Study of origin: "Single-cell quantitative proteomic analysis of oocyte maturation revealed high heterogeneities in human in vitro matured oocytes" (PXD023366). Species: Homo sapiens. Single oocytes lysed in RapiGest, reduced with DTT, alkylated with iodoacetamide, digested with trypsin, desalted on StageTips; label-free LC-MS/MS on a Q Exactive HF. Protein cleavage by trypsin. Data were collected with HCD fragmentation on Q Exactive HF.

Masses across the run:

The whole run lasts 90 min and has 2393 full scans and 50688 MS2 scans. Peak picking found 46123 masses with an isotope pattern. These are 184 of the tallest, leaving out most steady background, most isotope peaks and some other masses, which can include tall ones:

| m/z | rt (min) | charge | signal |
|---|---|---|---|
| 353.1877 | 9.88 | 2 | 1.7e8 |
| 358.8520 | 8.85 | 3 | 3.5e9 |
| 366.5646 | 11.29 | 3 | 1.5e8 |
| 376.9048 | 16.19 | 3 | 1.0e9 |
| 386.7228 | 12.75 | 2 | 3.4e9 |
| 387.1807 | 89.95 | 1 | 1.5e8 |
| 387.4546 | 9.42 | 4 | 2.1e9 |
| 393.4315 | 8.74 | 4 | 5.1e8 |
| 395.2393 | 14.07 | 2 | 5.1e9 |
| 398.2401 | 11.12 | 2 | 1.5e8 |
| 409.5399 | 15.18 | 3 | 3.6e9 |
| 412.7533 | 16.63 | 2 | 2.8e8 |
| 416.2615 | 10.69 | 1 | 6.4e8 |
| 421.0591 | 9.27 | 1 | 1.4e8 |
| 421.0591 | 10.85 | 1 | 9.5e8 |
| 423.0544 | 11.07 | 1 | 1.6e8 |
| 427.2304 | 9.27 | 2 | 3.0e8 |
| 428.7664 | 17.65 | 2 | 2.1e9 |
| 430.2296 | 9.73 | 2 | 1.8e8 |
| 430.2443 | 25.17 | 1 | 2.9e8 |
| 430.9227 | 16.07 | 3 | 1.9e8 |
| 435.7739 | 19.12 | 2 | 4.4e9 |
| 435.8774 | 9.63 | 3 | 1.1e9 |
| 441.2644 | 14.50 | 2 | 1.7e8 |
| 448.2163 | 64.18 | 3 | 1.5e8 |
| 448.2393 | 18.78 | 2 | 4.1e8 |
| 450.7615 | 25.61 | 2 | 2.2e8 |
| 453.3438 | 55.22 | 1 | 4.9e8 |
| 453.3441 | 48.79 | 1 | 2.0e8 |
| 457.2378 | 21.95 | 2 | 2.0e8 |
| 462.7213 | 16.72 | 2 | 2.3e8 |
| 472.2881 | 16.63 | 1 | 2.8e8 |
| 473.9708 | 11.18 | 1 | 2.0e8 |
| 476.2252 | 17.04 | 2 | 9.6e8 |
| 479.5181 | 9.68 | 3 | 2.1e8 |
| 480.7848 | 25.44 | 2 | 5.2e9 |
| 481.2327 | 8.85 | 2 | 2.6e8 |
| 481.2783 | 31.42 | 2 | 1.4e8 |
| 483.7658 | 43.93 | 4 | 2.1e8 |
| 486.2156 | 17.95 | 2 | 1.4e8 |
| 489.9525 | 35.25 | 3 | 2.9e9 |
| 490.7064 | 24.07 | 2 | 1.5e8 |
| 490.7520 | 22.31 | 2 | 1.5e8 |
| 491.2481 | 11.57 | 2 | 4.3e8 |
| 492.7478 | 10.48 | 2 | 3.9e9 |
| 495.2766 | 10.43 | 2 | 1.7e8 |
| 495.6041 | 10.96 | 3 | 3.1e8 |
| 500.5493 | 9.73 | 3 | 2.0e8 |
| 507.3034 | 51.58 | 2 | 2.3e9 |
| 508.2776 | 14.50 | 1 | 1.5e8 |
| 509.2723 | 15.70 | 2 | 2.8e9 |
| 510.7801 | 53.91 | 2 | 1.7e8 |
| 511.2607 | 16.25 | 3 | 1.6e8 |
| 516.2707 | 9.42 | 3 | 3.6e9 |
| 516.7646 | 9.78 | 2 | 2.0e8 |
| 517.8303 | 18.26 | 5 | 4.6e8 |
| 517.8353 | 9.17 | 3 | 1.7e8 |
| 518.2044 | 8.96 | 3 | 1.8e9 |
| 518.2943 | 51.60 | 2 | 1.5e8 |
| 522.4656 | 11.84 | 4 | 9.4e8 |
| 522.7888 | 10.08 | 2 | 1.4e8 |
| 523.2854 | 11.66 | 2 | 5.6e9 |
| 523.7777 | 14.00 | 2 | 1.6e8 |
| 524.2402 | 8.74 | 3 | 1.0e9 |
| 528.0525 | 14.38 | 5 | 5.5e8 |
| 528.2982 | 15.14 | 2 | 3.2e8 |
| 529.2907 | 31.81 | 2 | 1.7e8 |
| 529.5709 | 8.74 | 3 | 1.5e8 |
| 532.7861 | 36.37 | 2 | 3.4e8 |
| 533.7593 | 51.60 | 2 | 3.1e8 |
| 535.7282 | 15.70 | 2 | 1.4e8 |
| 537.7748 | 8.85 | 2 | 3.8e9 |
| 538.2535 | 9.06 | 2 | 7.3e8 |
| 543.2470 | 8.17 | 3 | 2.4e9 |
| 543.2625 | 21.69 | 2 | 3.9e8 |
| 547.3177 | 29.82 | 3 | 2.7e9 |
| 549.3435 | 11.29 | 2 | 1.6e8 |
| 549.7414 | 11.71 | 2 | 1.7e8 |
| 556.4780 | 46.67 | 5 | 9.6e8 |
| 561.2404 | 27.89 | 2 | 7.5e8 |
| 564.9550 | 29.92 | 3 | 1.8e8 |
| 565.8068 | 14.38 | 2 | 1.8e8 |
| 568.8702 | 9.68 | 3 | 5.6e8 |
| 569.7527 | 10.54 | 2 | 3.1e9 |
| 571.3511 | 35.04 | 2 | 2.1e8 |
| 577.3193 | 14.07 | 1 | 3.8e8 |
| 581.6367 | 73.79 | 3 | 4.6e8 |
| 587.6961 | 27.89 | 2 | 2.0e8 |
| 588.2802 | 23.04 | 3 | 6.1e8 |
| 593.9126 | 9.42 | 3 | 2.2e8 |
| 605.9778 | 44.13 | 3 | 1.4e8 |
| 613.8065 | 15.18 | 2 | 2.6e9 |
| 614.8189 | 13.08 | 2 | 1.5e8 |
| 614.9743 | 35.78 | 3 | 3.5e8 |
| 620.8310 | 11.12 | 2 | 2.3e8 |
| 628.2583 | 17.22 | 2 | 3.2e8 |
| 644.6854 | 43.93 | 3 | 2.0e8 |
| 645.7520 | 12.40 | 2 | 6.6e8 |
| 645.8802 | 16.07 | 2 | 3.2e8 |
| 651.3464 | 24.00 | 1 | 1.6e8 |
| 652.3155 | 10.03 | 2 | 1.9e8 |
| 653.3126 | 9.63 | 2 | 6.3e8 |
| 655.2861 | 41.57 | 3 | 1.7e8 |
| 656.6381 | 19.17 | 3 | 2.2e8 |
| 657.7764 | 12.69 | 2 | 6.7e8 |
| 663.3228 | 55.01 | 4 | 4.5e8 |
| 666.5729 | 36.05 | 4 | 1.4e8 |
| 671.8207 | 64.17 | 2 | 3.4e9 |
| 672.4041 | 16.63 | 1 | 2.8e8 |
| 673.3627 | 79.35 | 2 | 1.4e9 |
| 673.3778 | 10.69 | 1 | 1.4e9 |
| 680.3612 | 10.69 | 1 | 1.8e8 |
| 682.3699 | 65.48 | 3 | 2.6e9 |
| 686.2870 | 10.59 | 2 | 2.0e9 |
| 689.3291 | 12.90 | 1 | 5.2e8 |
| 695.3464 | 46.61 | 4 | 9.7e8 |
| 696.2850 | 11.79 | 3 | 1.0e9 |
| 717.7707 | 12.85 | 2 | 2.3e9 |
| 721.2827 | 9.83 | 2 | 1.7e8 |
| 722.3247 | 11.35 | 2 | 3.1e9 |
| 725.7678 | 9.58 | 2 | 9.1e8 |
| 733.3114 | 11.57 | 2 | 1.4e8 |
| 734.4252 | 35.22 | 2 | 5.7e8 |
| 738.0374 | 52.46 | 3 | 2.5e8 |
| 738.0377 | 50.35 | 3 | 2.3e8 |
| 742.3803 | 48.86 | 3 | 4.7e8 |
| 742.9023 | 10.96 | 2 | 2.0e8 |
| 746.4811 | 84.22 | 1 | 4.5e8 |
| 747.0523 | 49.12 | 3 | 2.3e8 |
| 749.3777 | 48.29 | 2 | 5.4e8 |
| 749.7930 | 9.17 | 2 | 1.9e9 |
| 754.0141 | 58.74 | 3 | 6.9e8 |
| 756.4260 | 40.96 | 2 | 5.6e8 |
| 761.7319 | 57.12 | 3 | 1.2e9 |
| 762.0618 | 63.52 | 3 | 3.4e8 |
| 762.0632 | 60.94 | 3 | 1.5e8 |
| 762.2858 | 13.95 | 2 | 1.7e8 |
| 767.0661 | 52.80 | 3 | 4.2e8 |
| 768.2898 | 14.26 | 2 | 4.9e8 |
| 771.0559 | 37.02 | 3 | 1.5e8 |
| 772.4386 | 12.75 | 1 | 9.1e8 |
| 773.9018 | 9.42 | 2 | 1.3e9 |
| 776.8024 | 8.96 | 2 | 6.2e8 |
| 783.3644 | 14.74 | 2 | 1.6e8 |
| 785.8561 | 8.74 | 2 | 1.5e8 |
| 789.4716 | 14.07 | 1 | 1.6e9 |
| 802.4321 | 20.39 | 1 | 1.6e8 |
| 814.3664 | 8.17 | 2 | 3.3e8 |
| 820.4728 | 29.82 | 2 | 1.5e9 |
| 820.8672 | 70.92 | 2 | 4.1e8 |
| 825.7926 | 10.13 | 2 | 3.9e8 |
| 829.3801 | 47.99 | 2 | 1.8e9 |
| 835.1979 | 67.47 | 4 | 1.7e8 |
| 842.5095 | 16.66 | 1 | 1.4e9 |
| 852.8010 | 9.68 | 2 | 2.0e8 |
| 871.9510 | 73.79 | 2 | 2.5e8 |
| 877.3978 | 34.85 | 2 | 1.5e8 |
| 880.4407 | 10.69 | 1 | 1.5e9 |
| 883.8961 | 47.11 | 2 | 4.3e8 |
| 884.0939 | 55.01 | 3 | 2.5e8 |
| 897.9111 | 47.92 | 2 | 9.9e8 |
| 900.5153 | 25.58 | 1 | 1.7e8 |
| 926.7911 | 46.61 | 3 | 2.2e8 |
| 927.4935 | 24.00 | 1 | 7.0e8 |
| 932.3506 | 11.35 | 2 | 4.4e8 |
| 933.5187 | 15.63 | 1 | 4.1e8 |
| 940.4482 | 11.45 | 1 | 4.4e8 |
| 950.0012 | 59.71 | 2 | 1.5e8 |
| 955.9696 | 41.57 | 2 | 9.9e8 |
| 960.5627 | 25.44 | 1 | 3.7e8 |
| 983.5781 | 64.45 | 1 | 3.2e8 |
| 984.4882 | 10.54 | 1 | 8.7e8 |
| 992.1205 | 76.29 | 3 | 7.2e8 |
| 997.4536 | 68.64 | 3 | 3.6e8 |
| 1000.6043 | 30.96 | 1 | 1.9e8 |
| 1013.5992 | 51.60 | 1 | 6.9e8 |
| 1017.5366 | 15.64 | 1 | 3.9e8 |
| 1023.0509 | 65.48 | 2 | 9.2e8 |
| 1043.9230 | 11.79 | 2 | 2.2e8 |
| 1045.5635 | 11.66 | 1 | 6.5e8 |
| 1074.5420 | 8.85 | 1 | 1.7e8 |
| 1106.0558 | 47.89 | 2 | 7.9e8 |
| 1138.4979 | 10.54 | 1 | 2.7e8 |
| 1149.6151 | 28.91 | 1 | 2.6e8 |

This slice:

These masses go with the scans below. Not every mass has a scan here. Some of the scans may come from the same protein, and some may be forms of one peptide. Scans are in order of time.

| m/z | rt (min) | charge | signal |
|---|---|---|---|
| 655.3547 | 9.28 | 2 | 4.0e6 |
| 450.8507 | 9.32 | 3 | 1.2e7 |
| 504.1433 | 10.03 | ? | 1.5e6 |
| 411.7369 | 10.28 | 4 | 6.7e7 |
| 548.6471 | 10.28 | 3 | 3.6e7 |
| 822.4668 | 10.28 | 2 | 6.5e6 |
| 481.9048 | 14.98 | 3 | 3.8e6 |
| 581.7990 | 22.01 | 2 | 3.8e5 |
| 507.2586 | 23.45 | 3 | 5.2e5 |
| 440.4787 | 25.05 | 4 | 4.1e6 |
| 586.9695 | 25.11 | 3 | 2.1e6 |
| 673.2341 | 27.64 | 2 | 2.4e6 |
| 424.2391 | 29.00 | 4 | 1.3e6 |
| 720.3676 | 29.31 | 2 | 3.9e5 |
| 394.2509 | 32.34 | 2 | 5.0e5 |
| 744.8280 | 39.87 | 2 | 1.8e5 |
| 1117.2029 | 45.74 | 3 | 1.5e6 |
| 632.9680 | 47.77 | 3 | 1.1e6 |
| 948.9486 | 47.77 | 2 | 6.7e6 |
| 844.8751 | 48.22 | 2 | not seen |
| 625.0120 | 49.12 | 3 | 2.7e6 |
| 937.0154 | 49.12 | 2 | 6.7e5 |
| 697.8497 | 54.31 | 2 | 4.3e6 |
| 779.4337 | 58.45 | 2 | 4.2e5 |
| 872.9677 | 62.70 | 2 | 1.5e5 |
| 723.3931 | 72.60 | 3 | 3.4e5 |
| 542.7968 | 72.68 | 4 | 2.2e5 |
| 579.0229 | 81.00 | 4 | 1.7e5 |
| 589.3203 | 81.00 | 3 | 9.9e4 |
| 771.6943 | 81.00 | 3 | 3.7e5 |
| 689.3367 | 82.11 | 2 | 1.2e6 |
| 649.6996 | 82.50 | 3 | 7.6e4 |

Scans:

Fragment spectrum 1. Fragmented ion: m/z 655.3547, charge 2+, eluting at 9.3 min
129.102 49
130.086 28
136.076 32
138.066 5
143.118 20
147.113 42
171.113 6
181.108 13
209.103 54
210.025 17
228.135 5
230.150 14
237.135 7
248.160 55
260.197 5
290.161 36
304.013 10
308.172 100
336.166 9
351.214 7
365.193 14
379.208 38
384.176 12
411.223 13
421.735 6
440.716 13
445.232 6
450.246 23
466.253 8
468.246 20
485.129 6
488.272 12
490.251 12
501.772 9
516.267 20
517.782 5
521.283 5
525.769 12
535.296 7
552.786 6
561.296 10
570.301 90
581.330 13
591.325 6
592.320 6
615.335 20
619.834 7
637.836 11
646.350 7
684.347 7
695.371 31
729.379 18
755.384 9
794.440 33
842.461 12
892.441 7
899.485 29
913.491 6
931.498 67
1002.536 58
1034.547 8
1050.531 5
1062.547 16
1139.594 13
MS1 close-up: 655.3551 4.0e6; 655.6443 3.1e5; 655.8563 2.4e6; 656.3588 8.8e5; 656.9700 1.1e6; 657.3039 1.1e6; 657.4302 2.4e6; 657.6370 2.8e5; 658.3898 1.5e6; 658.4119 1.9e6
Best match: AVHAHVNLGYTK
Conf.: high, 99%
Peak assignments: 129.102 = y(1)-H2O | 130.086 = y(1)-NH3 | 136.076 = immonium Y | 143.118 = a(2) | 147.113 = y(1) | 171.113 = b(2) | 181.108 = int(HA-CO) | 209.103 = int(HA) | 228.135 = int(NL) | 230.150 = y(2)-H2O | 237.135 = int(VH) | 248.160 = y(2) | 290.161 = b(3)-H2O | 308.172 = b(3) | 351.214 = a(4) | 365.193 = b(7)++ | 379.208 = b(4) | 411.223 = y(3) | 421.735 = b(8)++ | 445.232 = int(VHAH) | 450.246 = b(9)++ | 466.253 = y(8)++ | 468.246 = y(4) | 488.272 = a(5) | 501.772 = y(9)++ | 516.267 = b(5) | 561.296 = y(10)-H2O++ | 570.301 = y(10)++ | 581.330 = y(5) | 615.335 = b(6) | 619.834 = y(11)++ | 646.350 = precursor-H2O++ | 695.371 = y(6) | 729.379 = b(7) | 794.440 = y(7) | 842.461 = b(8) | 899.485 = b(9) | 913.491 = y(8)-H2O | 931.498 = y(8) | 1002.536 = y(9) | 1034.547 = a(10) | 1062.547 = b(10) | 1139.594 = y(10)

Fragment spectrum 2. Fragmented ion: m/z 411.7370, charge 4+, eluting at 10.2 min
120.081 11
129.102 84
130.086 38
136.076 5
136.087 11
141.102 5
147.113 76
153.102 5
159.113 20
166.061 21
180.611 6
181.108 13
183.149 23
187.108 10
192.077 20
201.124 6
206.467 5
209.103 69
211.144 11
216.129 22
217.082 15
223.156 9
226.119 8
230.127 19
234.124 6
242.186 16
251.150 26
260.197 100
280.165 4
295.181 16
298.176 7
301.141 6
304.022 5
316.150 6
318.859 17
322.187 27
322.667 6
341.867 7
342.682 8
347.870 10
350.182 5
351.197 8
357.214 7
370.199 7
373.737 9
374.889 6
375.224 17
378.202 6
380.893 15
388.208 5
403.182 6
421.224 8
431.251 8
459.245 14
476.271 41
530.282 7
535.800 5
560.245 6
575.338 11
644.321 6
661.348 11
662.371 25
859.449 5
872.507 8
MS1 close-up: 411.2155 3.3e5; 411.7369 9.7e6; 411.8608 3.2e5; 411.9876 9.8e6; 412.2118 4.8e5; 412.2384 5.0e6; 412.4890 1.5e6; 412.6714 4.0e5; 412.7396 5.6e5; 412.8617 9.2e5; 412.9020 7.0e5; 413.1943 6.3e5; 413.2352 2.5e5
Best match: AHLHANKPLSVTDLK
Conf.: high, 99%
Peak assignments: 129.102 = y(1)-H2O | 130.086 = y(1)-NH3 | 147.113 = y(1) | 159.113 = int(SV-CO) | 181.108 = a(2) | 183.149 = int(PL-CO) | 187.108 = int(SV) | 201.124 = int(LS) | 209.103 = b(2) | 211.144 = int(PL) | 217.082 = int(TD) | 223.156 = int(HL-CO) | 230.127 = b(4)++ | 242.186 = y(2)-H2O | 251.150 = int(HL) | 260.197 = y(2) | 280.165 = int(PLS-H2O) | 298.176 = int(PLS) | 316.150 = int(VTD) | 322.187 = b(3) | 322.667 = b(6)++ | 357.214 = y(3)-H2O | 375.224 = y(3) | 378.202 = b(7)-NH3++ | 388.208 = int(HLH) | 403.182 = int(SVTD) | 431.251 = a(4) | 459.245 = b(4) | 476.271 = y(4) | 530.282 = b(5) | 575.338 = y(5) | 644.321 = b(6) | 662.371 = y(6) | 872.507 = y(8)

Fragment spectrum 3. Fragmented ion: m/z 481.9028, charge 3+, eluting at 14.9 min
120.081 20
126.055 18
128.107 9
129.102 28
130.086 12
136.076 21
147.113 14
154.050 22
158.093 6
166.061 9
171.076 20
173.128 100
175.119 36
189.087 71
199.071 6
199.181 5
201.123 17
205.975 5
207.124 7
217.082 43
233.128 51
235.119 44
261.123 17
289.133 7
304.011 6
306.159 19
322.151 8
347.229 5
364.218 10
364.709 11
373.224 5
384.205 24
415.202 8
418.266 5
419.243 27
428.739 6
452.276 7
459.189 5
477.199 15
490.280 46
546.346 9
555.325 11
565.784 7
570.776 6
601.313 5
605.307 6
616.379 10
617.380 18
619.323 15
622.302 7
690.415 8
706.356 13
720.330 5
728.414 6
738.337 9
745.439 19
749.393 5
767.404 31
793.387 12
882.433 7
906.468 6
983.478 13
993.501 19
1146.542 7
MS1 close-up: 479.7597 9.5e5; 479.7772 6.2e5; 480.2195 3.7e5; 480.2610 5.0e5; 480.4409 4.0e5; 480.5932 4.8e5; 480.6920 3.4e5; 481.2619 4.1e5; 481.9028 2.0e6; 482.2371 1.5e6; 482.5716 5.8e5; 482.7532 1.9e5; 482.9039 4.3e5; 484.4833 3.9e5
Best match: SEPHSLSSEALMR
Conf.: high, 99%
Peak assignments: 158.093 = y(1)-NH3 | 175.119 = y(1) | 189.087 = a(2) | 199.071 = b(2)-H2O | 217.082 = b(2) | 289.133 = y(2)-NH3 | 306.159 = y(2) | 322.151 = int(PHS) | 419.243 = y(3) | 490.280 = y(4) | 565.784 = y(10)++ | 601.313 = y(5)-H2O | 605.307 = y(11)-H2O++ | 619.323 = y(5) | 706.356 = y(6) | 720.330 = b(7)-H2O | 738.337 = b(7) | 793.387 = y(7) | 906.468 = y(8) | 993.501 = y(9)

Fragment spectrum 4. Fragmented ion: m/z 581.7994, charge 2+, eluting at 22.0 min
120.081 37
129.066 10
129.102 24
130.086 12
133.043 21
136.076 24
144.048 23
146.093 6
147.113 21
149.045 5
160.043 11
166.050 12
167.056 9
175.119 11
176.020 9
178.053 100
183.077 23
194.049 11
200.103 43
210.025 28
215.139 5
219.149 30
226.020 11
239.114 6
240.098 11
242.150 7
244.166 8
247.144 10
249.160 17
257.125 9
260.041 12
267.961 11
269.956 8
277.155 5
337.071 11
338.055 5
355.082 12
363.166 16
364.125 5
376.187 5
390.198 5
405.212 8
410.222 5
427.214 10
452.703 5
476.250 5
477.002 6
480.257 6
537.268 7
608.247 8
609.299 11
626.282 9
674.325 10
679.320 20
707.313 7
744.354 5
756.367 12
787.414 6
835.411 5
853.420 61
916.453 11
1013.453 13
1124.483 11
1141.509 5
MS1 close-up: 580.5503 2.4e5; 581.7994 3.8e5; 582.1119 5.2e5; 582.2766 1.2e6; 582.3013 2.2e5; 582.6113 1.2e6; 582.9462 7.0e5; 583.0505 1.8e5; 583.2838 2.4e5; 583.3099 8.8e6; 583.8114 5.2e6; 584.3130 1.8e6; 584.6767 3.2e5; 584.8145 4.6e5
Best match: FVEIHFNEK
Conf.: high, 99%
Peak assignments: 120.081 = immonium F | 129.102 = y(1)-H2O | 130.086 = y(1)-NH3 | 147.113 = y(1) | 219.149 = a(2) | 247.144 = b(2) | 376.187 = b(3) | 390.198 = y(3) | 537.268 = y(4) | 674.325 = y(5) | 787.414 = y(6) | 916.453 = y(7)

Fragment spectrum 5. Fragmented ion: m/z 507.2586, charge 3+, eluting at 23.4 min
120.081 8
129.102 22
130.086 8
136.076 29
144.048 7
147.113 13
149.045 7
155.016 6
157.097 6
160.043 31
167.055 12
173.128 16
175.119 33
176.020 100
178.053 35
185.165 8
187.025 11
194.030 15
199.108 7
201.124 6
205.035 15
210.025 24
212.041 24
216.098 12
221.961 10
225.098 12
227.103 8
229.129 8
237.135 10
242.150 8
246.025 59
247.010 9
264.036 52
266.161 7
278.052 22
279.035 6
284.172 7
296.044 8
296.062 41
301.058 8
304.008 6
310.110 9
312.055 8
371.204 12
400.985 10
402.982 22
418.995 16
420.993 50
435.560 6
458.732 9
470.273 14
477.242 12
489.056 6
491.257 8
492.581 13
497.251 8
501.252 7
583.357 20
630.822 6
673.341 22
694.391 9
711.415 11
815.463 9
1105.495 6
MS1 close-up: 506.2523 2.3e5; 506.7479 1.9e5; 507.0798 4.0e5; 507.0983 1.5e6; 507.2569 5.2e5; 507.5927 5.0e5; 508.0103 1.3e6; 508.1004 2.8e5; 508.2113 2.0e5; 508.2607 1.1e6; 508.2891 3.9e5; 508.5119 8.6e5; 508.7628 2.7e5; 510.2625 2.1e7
Best match: SSREFSDQVLHSK
Conf.: medium, 80%
Peak assignments: 120.081 = immonium F | 129.102 = y(1)-H2O | 130.086 = y(1)-NH3 | 147.113 = y(1) | 371.204 = y(3) | 501.252 = precursor-H2O+++ | 583.357 = y(5) | 673.341 = y(11)++ | 694.391 = y(6)-NH3 | 711.415 = y(6)

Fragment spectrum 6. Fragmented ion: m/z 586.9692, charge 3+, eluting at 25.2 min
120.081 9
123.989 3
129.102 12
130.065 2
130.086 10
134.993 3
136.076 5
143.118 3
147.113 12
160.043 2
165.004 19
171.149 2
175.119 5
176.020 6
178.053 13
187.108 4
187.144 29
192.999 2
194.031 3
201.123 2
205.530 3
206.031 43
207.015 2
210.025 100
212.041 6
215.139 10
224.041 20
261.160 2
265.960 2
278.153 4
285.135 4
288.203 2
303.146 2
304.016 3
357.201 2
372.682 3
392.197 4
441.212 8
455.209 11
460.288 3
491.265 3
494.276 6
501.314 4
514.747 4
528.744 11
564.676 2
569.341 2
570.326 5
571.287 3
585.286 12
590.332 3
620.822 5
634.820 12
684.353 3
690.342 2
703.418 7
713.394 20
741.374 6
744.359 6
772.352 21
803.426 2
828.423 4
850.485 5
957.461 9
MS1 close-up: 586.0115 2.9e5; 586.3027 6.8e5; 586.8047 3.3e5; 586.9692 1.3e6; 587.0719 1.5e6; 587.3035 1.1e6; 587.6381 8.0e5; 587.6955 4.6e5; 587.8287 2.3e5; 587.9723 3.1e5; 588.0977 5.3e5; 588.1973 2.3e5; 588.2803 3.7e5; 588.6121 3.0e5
Best match: YREWHHFLVVNMK
Conf.: high, 99%
Peak assignments: 120.081 = immonium F | 129.102 = y(1)-H2O | 130.086 = y(1)-NH3 | 136.076 = immonium Y | 147.113 = y(1) | 278.153 = y(2) | 303.146 = b(2)-NH3 | 392.197 = y(3) | 455.209 = b(6)++ | 491.265 = y(4) | 494.276 = y(8)++ | 528.744 = b(7)++ | 585.286 = b(8)++ | 590.332 = y(5) | 634.820 = b(9)++ | 684.353 = b(10)++ | 703.418 = y(6) | 741.374 = b(11)++ | 744.359 = a(5) | 772.352 = b(5) | 850.485 = y(7)

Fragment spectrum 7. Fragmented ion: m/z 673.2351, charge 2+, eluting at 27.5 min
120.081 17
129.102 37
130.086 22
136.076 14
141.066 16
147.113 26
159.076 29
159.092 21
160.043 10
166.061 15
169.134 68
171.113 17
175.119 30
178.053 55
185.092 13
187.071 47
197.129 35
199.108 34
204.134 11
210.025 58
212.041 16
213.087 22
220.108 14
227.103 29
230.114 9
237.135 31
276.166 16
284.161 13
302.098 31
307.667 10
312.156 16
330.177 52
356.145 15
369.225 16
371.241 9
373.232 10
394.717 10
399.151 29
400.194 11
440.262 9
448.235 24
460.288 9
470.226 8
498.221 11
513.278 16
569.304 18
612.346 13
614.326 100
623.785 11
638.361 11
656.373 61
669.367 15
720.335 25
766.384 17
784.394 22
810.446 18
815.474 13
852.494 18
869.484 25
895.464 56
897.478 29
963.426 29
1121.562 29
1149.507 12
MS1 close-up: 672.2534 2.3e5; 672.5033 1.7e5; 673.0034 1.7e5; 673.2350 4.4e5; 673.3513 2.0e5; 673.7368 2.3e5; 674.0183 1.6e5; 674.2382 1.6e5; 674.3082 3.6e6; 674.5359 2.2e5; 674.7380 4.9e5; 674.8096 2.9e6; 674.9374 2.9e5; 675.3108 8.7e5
Best match: not identified
Part of the spectrum fits: RQDLPSSLPEPETQAPPR, 3+, precursor 673.35. Ions: 175.119 = y(1) | 369.225 = y(3) | 400.194 = b(3) | 440.262 = y(4) | 513.278 = b(4) | 669.367 = y(6) | 784.394 = b(7) | 895.464 = y(8) | 897.478 = b(8) | 1121.562 = y(10)

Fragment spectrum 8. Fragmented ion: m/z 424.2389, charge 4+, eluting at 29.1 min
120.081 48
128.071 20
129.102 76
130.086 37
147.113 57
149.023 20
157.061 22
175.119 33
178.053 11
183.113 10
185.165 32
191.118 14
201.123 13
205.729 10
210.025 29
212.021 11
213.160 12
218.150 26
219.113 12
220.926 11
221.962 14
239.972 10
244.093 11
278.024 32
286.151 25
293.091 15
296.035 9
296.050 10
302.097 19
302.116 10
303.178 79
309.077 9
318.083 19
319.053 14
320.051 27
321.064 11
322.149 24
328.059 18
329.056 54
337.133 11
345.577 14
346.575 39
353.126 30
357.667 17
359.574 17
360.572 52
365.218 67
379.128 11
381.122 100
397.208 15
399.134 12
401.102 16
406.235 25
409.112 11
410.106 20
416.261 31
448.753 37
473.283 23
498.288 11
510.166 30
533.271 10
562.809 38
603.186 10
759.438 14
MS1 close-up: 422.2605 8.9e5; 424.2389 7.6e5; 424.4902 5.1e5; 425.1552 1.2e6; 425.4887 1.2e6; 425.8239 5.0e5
Best match: KIQELFHVEPGLQR
Conf.: high, 99%
Peak assignments: 120.081 = immonium F | 175.119 = y(1) | 286.151 = y(2)-NH3 | 303.178 = y(2) | 397.208 = int(EPGL) | 416.261 = y(3) | 448.753 = b(7)++ | 473.283 = y(4) | 498.288 = b(8)++ | 562.809 = b(9)++ | 759.438 = b(6)

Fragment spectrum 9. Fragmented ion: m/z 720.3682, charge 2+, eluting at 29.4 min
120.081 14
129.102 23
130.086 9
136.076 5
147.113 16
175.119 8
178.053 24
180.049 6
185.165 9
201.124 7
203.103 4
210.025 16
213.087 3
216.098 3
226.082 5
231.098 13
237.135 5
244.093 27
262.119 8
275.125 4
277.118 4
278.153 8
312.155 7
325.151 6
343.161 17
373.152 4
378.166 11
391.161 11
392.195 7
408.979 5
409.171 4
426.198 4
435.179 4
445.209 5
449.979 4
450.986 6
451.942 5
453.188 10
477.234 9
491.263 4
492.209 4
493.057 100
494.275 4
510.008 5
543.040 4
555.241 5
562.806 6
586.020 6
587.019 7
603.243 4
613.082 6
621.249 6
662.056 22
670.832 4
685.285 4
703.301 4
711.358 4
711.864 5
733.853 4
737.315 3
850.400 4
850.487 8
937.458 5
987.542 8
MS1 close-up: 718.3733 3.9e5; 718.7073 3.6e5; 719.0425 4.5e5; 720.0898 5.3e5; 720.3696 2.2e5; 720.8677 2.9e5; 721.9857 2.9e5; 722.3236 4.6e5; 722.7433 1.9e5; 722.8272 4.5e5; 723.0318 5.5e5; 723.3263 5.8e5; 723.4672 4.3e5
Relative to scan 6, the neutral mass is about 319.16 Da lighter. Shared peaks include that scan's y(1), y(2), y(3), y(4), y(7) and y(8)++. Moved by the same mass: that scan's b(5) to 453.188 (b(3) here).
Best match: EWHHFLVVNMK
Conf.: high, 99%
Peak assignments: 120.081 = immonium F | 129.102 = y(1)-H2O | 130.086 = y(1)-NH3 | 147.113 = y(1) | 278.153 = y(2) | 392.195 = y(3) | 435.179 = b(3)-H2O | 453.188 = b(3) | 491.263 = y(4) | 494.275 = y(8)++ | 562.806 = y(9)++ | 711.358 = precursor-H2O++ | 711.864 = precursor-H2O++ isotope | 737.315 = b(5) | 850.400 = b(6) | 850.487 = y(7) | 987.542 = y(8)

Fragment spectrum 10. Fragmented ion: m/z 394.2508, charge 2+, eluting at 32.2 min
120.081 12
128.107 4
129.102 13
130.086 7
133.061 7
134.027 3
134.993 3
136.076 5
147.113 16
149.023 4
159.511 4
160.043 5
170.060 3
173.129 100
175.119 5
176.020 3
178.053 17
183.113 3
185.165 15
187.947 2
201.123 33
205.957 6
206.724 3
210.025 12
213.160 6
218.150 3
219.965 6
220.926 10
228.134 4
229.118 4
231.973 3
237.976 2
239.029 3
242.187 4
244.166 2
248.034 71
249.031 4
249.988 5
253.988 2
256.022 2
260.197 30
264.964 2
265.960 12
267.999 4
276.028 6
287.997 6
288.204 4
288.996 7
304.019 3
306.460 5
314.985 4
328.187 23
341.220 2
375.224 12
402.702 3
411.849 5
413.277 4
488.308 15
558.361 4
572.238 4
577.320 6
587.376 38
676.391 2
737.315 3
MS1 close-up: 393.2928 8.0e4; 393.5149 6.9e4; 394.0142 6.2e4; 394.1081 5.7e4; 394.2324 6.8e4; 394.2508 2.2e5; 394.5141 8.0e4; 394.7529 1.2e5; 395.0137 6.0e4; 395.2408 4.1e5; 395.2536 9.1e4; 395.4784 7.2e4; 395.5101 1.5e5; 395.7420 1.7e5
Best match: SLVLDLK
Conf.: high, 99%
Peak assignments: 129.102 = y(1)-H2O | 130.086 = y(1)-NH3 | 147.113 = y(1) | 173.129 = a(2) | 183.113 = b(2)-H2O | 185.165 = int(LV-CO) | 201.123 = b(2) | 213.160 = int(LV) | 229.118 = int(LD) | 242.187 = y(2)-H2O | 260.197 = y(2) | 328.187 = int(VLD) | 375.224 = y(3) | 413.277 = b(4) | 488.308 = y(4) | 587.376 = y(5)

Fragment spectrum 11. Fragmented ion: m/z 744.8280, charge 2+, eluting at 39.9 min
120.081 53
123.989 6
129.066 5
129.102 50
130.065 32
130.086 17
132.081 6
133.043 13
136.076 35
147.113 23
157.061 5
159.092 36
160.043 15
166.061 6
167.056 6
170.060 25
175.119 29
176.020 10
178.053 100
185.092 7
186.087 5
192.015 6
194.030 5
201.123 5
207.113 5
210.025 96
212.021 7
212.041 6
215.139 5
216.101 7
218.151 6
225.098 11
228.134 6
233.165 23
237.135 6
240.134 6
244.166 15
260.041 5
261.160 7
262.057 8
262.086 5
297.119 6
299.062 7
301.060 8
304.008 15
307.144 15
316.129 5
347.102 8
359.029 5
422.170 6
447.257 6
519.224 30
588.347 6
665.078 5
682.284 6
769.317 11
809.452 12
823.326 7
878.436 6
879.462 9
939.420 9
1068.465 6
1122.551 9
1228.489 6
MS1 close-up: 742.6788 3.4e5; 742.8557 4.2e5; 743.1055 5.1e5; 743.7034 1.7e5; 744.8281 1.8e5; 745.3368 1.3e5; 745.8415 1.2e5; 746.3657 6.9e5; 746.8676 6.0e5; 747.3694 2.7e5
Best match: FLC(+57.02)EGLSYPDC(+57.02)K
Conf.: high, 99%
Peak assignments: 120.081 = immonium F | 129.102 = y(1)-H2O | 130.086 = y(1)-NH3 | 133.043 = immonium C(cam) | 136.076 = immonium Y | 147.113 = y(1) | 233.165 = a(2) | 261.160 = b(2) | 307.144 = y(2) | 347.102 = int(C(+57.02)EG) | 422.170 = y(3) | 519.224 = y(4) | 682.284 = y(5) | 769.317 = y(6) | 939.420 = y(8) | 1068.465 = y(9) | 1228.489 = y(10)

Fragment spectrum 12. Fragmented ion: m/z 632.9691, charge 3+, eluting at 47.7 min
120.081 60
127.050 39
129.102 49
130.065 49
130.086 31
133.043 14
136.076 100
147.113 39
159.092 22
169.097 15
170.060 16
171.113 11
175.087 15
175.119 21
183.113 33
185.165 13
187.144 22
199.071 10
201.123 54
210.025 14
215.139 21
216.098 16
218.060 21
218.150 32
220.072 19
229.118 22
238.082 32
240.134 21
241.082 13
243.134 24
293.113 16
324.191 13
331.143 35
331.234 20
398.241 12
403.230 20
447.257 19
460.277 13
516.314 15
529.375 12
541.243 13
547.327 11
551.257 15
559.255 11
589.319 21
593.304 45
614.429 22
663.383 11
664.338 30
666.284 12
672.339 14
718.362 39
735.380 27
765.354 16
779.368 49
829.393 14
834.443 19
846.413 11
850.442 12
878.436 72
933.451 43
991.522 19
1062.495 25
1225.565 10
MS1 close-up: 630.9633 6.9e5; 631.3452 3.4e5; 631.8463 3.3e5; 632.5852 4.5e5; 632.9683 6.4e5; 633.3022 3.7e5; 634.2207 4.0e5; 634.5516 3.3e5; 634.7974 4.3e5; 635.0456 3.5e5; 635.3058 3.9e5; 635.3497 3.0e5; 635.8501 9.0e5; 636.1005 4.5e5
Best match: EVLGC(+57.02)LYESQEEELAK
Conf.: high, 99%
Peak assignments: 129.102 = y(1)-H2O | 130.086 = y(1)-NH3 | 133.043 = immonium C(cam) | 136.076 = immonium Y | 147.113 = y(1) | 201.123 = a(2) | 218.150 = y(2) | 229.118 = b(2) | 324.191 = b(3)-H2O | 331.143 = int(LGC(+57.02)) | 331.234 = y(3) | 460.277 = y(4) | 541.243 = b(5)-H2O | 559.255 = b(5) | 589.319 = y(5) | 672.339 = b(6) | 718.362 = y(6) | 829.393 = y(7)-NH3 | 846.413 = y(7) | 933.451 = y(8) | 1062.495 = y(9) | 1225.565 = y(10)

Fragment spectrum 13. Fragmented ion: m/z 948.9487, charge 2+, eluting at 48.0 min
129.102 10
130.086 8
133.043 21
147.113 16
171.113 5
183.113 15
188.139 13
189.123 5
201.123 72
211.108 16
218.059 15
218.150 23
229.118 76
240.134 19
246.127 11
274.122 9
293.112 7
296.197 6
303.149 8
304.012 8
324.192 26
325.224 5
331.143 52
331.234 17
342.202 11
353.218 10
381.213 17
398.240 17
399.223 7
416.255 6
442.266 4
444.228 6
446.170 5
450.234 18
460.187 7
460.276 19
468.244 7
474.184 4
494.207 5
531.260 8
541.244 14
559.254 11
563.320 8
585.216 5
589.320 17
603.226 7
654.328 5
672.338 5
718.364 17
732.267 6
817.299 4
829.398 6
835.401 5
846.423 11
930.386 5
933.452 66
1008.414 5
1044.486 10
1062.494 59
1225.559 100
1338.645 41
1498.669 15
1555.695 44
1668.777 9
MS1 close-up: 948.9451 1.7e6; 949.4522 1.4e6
The same neutral mass as scan 12, in a different charge state and at about the same time. Recurring here: that scan's y(3), y(4), y(5), y(6), y(7), y(8), y(9) and y(10).
Best match: EVLGC(+57.02)LYESQEEELAK
Conf.: high, 99%
Peak assignments: 129.102 = y(1)-H2O | 130.086 = y(1)-NH3 | 133.043 = immonium C(cam) | 147.113 = y(1) | 171.113 = int(LG) | 201.123 = a(2) | 211.108 = b(2)-H2O | 218.059 = int(GC(+57.02)) | 218.150 = y(2) | 229.118 = b(2) | 246.127 = int(C(+57.02)L-CO) | 274.122 = int(C(+57.02)L) | 293.112 = int(YE) | 324.192 = b(3)-H2O | 331.143 = int(LGC(+57.02)) | 331.234 = y(3) | 342.202 = b(3) | 381.213 = b(4)-H2O | 399.223 = b(4) | 442.266 = y(4)-H2O | 444.228 = int(LGC(+57.02)L) | 460.276 = y(4) | 474.184 = int(ESQE) | 494.207 = int(GC(+57.02)LY) | 531.260 = a(5) | 541.244 = b(5)-H2O | 559.254 = b(5) | 589.320 = y(5) | 654.328 = b(6)-H2O | 672.338 = b(6) | 718.364 = y(6) | 829.398 = y(7)-NH3 | 835.401 = b(7) | 846.423 = y(7) | 933.452 = y(8) | 1044.486 = y(9)-H2O | 1062.494 = y(9) | 1225.559 = y(10) | 1338.645 = y(11) | 1498.669 = y(12) | 1555.695 = y(13) | 1668.777 = y(14)

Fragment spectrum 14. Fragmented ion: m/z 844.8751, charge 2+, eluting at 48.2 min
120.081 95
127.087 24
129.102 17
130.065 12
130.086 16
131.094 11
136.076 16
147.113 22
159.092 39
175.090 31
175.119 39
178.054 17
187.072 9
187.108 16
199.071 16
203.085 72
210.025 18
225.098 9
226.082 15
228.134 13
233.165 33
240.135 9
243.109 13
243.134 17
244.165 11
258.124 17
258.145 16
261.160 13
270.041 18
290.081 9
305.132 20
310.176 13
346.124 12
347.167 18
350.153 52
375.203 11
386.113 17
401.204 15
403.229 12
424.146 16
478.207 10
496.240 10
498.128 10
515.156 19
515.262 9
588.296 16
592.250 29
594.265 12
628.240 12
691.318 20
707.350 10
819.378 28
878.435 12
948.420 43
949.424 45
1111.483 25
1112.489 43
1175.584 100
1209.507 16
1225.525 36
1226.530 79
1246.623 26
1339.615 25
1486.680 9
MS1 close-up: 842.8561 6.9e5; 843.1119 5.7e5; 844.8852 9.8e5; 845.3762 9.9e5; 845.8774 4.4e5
Best match: AMFIN(+0.98)YEQVNMGDR
Conf.: fairly high, 90%
Peak assignments: 120.081 = immonium F | 136.076 = immonium Y | 175.090 = a(2) | 175.119 = y(1) | 203.085 = b(2) | 228.134 = int(QV) | 233.165 = int(FI-CO) | 261.160 = int(FI) | 347.167 = y(3) | 350.153 = b(3) | 478.207 = y(4) | 592.250 = y(5) | 691.318 = y(6) | 819.378 = y(7) | 948.420 = y(8) | 949.424 = y(8) isotope | 1111.483 = y(9)

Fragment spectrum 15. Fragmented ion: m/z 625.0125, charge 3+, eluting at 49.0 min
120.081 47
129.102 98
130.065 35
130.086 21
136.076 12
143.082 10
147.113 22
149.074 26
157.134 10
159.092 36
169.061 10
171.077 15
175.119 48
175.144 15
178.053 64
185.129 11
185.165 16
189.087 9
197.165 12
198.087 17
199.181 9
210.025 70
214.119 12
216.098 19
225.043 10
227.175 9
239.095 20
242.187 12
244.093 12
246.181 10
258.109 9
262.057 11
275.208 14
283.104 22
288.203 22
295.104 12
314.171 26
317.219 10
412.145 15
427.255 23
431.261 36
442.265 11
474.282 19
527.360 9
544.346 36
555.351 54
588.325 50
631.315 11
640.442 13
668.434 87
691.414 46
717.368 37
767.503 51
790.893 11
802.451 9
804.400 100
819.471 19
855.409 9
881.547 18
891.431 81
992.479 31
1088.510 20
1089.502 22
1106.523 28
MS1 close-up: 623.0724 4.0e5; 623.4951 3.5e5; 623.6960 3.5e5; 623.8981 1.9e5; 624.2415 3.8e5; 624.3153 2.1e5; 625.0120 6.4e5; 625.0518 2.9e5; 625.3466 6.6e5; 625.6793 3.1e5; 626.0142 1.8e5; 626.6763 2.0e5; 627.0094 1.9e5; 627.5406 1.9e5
Best match: KLAEILVNTSSENWIR
Conf.: high, 99%
Peak assignments: 157.134 = int(LA-CO) | 159.092 = immonium W | 171.077 = int(TS-H2O) | 175.119 = y(1) | 185.129 = int(LA) | 189.087 = int(TS) | 198.087 = int(NT-H2O) | 199.181 = int(IL-CO) | 214.119 = int(VN) | 216.098 = int(NT) | 227.175 = int(IL) | 242.187 = b(2) | 244.093 = int(EN) | 288.203 = y(2) | 314.171 = int(LAE) | 427.255 = int(LAEI) | 442.265 = b(4) | 474.282 = y(3) | 555.351 = b(5) | 588.325 = y(4) | 640.442 = a(6) | 668.434 = b(6) | 717.368 = y(5) | 767.503 = b(7) | 804.400 = y(6) | 881.547 = b(8) | 891.431 = y(7) | 992.479 = y(8) | 1088.510 = y(9)-H2O | 1089.502 = y(9)-NH3 | 1106.523 = y(9)

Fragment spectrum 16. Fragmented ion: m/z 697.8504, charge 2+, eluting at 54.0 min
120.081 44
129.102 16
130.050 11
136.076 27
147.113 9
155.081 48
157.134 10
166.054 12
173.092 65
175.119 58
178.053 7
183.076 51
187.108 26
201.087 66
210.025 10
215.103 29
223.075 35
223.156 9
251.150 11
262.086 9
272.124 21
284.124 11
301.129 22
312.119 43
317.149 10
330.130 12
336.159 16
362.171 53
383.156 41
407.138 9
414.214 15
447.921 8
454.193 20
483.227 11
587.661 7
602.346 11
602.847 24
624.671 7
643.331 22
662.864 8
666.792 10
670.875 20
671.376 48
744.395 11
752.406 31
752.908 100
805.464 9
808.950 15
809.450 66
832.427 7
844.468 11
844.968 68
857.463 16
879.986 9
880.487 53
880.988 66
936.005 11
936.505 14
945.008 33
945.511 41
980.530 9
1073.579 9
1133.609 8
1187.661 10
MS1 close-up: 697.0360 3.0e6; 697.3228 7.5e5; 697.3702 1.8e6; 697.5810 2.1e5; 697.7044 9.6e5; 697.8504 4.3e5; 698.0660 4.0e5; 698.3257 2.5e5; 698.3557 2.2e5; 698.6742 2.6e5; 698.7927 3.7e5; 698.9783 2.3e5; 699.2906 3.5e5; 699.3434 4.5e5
Best match: C(+57.02)TYLTIPNWAR
Conf.: fairly high, 90%
Peak assignments: 136.076 = immonium Y | 175.119 = y(1) | 262.086 = b(2) | 407.138 = b(3)-H2O | 643.331 = y(5) | 857.463 = y(7) | 1133.609 = y(9)

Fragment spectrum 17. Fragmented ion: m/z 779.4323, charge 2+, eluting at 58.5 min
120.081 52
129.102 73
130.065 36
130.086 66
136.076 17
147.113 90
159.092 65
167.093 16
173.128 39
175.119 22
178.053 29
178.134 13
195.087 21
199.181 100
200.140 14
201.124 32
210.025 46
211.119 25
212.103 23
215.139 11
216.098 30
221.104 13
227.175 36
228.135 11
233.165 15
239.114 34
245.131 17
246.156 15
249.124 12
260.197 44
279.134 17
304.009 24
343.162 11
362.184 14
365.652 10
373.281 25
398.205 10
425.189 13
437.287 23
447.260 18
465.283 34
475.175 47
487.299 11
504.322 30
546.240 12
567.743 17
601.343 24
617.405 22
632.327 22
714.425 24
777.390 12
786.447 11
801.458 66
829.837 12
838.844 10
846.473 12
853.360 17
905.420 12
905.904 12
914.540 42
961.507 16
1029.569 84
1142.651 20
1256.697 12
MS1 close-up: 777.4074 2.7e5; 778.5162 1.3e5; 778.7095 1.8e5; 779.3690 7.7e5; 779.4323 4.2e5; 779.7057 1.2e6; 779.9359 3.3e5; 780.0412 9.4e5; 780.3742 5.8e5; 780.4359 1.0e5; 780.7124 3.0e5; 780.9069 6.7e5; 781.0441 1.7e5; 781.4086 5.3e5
Best match: SLTNLDLSINQIAR
Conf.: high, 99%
Peak assignments: 173.128 = a(2) | 175.119 = y(1) | 201.124 = b(2) | 246.156 = y(2) | 343.162 = int(NLD) | 398.205 = b(4)-H2O | 487.299 = y(4) | 601.343 = y(5) | 714.425 = y(6) | 801.458 = y(7) | 914.540 = y(8) | 1029.569 = y(9) | 1142.651 = y(10) | 1256.697 = y(11)

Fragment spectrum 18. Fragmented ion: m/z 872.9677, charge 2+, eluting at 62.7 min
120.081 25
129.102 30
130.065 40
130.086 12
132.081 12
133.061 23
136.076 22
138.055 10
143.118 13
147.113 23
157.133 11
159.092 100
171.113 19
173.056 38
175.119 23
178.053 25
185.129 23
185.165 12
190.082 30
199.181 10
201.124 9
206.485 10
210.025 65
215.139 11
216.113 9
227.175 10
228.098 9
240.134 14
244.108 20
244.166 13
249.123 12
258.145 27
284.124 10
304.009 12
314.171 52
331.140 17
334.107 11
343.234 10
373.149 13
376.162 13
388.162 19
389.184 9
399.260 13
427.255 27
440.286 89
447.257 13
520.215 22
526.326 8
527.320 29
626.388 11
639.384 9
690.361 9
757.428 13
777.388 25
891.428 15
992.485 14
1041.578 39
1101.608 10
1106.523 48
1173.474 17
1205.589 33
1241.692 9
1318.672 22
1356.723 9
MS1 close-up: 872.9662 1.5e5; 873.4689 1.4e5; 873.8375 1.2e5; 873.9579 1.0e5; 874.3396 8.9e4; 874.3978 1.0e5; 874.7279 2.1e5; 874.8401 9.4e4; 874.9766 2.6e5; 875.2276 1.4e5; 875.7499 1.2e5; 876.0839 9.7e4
Relative to scan 15, the neutral mass is about 128.09 Da lighter. The peaks in common include scan 15's y(1), y(7), y(8) and y(9). Shifted by that mass: that scan's b(4) to 314.171 (b(3) here), b(5) to 427.255 (b(4) here).
Best match: LAEILVNTSSENWIR
Conf.: high, 99%
Peak assignments: 157.133 = a(2) | 159.092 = immonium W | 175.119 = y(1) | 185.129 = b(2) | 314.171 = b(3) | 399.260 = a(4) | 427.255 = b(4) | 440.286 = int(ILVN) | 891.428 = y(7) | 992.485 = y(8) | 1106.523 = y(9) | 1205.589 = y(10) | 1318.672 = y(11)

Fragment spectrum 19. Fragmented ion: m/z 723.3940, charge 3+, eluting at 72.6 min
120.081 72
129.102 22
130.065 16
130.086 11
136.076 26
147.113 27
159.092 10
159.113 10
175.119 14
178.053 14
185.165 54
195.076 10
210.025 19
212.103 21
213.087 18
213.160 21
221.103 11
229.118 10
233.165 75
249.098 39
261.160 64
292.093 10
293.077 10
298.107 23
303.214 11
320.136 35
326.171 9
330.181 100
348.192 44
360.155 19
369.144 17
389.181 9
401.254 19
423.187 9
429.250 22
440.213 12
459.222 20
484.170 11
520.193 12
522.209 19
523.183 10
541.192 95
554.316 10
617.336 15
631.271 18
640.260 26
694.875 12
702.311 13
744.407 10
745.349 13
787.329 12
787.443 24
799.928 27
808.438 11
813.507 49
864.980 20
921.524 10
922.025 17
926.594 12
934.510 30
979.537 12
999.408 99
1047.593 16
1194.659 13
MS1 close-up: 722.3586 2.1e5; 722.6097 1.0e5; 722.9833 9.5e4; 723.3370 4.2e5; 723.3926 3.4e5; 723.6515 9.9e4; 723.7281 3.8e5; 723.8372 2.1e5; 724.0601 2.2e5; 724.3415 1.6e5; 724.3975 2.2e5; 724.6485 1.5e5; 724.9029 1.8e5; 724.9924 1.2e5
Best match: NPDLIQVGHFLFGLANEKR
Conf.: high, 99%
Peak assignments: 120.081 = immonium F | 175.119 = y(1) | 195.076 = b(2)-NH3 | 212.103 = b(2) | 303.214 = y(2) | 326.171 = int(PDL) | 423.187 = b(4)-NH3 | 440.213 = b(4) | 617.336 = y(5) | 694.875 = y(12)++ | 744.407 = y(13)++ | 787.443 = y(7) | 799.928 = y(14)-NH3++ | 808.438 = y(14)++ | 864.980 = y(15)++ | 921.524 = y(16)++ | 922.025 = y(16)++ isotope | 934.510 = y(8) | 1047.593 = y(9) | 1194.659 = y(10)

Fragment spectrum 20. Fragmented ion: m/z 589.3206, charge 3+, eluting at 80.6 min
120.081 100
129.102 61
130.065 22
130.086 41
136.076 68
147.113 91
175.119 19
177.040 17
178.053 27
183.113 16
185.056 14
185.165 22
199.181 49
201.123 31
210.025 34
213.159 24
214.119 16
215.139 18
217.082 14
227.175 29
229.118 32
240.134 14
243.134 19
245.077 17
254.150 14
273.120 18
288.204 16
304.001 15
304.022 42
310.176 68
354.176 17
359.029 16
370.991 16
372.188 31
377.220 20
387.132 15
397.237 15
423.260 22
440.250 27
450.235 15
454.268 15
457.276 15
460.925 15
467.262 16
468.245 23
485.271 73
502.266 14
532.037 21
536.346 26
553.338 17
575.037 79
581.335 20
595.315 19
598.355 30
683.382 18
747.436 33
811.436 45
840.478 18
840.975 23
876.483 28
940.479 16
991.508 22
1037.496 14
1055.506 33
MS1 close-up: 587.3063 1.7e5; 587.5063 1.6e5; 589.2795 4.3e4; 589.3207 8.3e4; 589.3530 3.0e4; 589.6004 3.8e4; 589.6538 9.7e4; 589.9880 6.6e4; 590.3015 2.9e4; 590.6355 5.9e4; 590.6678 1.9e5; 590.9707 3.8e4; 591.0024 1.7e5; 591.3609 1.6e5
Best match: LSANVLLDEGAM(+15.99)LLYK
Conf.: high, 99%
Peak assignments: 129.102 = y(1)-H2O | 130.086 = y(1)-NH3 | 136.076 = immonium Y | 147.113 = y(1) | 183.113 = b(2)-H2O | 201.123 = b(2) | 254.150 = b(3)-H2O | 273.120 = int(SAN) | 310.176 = y(2) | 372.188 = int(SANV) | 423.260 = y(3) | 457.276 = a(5) | 467.262 = b(5)-H2O | 468.245 = b(5)-NH3 | 485.271 = b(5) | 536.346 = y(4) | 581.335 = b(6)-NH3 | 598.355 = b(6) | 683.382 = y(5) | 747.436 = y(7)-CH4SO | 811.436 = y(7) | 876.483 = y(8)-CH4SO | 940.479 = y(8) | 991.508 = y(9)-CH4SO | 1037.496 = y(9)-H2O | 1055.506 = y(9)

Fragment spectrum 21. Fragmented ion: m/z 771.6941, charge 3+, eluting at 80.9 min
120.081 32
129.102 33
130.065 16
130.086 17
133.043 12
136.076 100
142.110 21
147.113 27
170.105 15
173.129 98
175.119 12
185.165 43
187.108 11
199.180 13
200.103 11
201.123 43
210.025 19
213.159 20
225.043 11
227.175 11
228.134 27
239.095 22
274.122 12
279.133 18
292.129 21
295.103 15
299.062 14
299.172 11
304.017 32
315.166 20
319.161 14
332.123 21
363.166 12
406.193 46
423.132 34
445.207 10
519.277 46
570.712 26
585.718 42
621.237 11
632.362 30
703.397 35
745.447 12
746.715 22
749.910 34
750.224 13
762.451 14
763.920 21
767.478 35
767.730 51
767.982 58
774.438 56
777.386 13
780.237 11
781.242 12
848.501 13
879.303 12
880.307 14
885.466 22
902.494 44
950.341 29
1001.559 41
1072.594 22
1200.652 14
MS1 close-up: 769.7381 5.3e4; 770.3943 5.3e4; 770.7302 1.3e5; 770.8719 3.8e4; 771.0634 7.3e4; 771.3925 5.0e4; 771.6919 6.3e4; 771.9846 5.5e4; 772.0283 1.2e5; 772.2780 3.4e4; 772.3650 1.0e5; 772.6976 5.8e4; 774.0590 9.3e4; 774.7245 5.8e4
Best match: SINPDEAVAYGAAVQAAILSGDK with an iron(III) ion in place of three protons (+52.911 Da); the site is not settled
Conf.: fairly high, 90%
Peak assignments: 129.102 = y(1)-H2O | 130.086 = y(1)-NH3 | 136.076 = immonium Y | 147.113 = y(1) | 173.129 = a(2) | 199.180 = int(IL-CO) | 200.103 = int(QA) | 201.123 = b(2) | 227.175 = int(IL) | 228.134 = int(IN) | 292.129 = int(AYG) | 299.172 = int(AVQ) | 315.166 = b(3) | 319.161 = y(3) | 363.166 = int(AYGA) | 406.193 = y(4) | 519.277 = y(5) | 632.362 = y(6) | 703.397 = y(7) | 774.438 = y(8) | 780.237 = b(7) | 879.303 = b(8) | 885.466 = y(9)-NH3 | 902.494 = y(9) | 950.341 = b(9) | 1001.559 = y(10) | 1072.594 = y(11) | 1200.652 = y(13)

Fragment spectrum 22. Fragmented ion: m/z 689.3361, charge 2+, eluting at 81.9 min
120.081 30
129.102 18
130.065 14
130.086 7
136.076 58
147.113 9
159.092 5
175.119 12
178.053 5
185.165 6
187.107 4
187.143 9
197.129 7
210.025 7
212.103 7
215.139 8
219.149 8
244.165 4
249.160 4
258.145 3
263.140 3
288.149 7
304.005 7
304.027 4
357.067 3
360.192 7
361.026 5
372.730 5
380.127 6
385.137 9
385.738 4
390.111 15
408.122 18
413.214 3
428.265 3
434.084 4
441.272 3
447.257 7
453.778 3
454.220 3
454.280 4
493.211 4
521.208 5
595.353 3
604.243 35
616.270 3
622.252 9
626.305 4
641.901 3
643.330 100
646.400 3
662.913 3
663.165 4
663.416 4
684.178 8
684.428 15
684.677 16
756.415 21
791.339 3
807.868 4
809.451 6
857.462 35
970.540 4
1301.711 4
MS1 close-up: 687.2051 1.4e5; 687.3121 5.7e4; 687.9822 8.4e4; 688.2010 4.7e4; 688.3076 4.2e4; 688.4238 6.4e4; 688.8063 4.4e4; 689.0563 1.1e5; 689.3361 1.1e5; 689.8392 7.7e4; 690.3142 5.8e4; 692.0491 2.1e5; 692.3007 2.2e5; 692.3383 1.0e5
Compared with scan 16, this peptide measures about 17.03 Da lighter. Recurring here: that scan's y(1), y(5) and y(7).
Best match: C(+39.99)TYLTIPNWAR
Conf.: medium, 70%
Peak assignments: 136.076 = immonium Y | 159.092 = immonium W | 175.119 = y(1) | 187.143 = int(LT-CO) | 197.129 = int(LT-H2O) | 212.103 = int(PN) | 215.139 = int(LT) | 380.127 = a(3) | 390.111 = b(3)-H2O | 408.122 = b(3) | 493.211 = a(4) | 521.208 = b(4) | 604.243 = b(5)-H2O | 622.252 = b(5) | 626.305 = y(5)-NH3 | 643.330 = y(5) | 756.415 = y(6) | 857.462 = y(7) | 970.540 = y(8)

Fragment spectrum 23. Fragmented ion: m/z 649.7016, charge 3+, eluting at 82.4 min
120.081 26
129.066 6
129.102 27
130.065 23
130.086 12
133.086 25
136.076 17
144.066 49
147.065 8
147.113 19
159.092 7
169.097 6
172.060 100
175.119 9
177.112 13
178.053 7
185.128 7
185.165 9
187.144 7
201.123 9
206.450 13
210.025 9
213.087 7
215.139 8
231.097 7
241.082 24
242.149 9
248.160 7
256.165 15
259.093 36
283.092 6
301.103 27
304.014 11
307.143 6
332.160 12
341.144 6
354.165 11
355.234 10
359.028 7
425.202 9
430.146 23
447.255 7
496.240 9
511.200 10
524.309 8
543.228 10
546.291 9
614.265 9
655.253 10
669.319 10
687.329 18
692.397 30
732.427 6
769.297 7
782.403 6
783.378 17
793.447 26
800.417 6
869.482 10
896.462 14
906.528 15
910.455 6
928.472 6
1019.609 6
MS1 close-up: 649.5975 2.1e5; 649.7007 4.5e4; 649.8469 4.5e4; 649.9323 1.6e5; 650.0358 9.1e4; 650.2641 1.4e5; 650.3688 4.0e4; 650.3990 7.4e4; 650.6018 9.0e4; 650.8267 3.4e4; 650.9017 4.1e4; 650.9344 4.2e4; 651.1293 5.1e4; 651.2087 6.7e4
Best match: QQTESLLQLLTPAYITK
Conf.: high, 99%
Peak assignments: 129.102 = y(1)-H2O | 130.086 = y(1)-NH3 | 136.076 = immonium Y | 147.113 = y(1) | 248.160 = y(2) | 332.160 = int(PAY) | 341.144 = b(3)-NH3 | 355.234 = int(LLQ) | 524.309 = y(4) | 546.291 = int(PAYIT) | 669.319 = b(6)-H2O | 687.329 = b(6) | 692.397 = y(6) | 782.403 = b(7)-H2O | 793.447 = y(7) | 800.417 = b(7) | 906.528 = y(8) | 910.455 = b(8)-H2O | 928.472 = b(8) | 1019.609 = y(9)

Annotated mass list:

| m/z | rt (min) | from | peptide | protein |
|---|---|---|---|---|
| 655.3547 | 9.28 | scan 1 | AVHAHVNLGYTK | NIPSNAP3A |
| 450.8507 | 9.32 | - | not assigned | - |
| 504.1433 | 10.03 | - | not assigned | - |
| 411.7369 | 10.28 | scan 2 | AHLHANKPLSVTDLK | NLRP7 |
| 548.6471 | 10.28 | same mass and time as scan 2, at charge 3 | AHLHANKPLSVTDLK | NLRP7 |
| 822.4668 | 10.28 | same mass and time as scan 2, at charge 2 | AHLHANKPLSVTDLK | NLRP7 |
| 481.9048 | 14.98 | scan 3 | SEPHSLSSEALMR | DIABLO |
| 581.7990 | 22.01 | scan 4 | FVEIHFNEK | MYO6 |
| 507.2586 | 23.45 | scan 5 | SSREFSDQVLHSK (uncertain) | - |
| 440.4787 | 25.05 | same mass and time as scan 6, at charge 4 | YREWHHFLVVNMK | PEBP1 |
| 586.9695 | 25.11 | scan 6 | YREWHHFLVVNMK | PEBP1 |
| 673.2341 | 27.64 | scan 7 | not assigned | - |
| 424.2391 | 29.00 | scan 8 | KIQELFHVEPGLQR | UHRF1 |
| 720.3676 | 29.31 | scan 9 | EWHHFLVVNMK | PEBP1 |
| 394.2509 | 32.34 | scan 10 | SLVLDLK | AMACR |
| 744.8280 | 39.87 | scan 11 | FLC(+57.02)EGLSYPDC(+57.02)K | NLRP7 |
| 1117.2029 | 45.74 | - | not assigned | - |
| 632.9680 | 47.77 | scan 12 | EVLGC(+57.02)LYESQEEELAK | NLRP7 |
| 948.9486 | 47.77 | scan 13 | EVLGC(+57.02)LYESQEEELAK | NLRP7 |
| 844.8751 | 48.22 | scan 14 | AMFIN(+0.98)YEQVNMGDR | LCMT1 |
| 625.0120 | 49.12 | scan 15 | KLAEILVNTSSENWIR | NLRP7 |
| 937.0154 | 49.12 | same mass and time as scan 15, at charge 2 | KLAEILVNTSSENWIR | NLRP7 |
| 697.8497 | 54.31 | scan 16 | C(+57.02)TYLTIPNWAR | NLRP7 |
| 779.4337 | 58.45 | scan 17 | SLTNLDLSINQIAR | NLRP7 |
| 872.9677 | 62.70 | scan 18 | LAEILVNTSSENWIR | NLRP7 |
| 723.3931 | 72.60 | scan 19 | NPDLIQVGHFLFGLANEKR | NLRP7 |
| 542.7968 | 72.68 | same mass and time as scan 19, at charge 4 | NPDLIQVGHFLFGLANEKR | NLRP7 |
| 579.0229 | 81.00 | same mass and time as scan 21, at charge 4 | SINPDEAVAYGAAVQAAILSGDK plus an iron(III) ion in place of three protons (+52.911 Da), site not determined | HSPA8 |
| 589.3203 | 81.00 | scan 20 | LSANVLLDEGAM(+15.99)LLYK | NLRP7 |
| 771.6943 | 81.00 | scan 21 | SINPDEAVAYGAAVQAAILSGDK with an iron(III) ion in place of three protons (+52.911 Da); the site is not settled | HSPA8 |
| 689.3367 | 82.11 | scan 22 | C(+39.99)TYLTIPNWAR (uncertain) | NLRP7, if the peptide is right |
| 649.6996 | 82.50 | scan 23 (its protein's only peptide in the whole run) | QQTESLLQLLTPAYITK | SENP8 (rests on one peptide) |

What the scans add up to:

- Scans 2, 11, 12, 13, 15, 16, 17, 18, 19 and 20: 9 peptides of NACHT, LRR and PYD domains-containing protein 7 (NLRP7, Q8WX94). These scans cover residues 53-68, 512-530, 555-585, 645-655, 796-811, 865-876 and 904-917 of its 980 residues. Scan 22 may belong here too.
- Scans 6 and 9: 2 peptides of Phosphatidylethanolamine-binding protein 1 (PEBP1, P30086). These scans cover residues 81-93 of its 187 residues.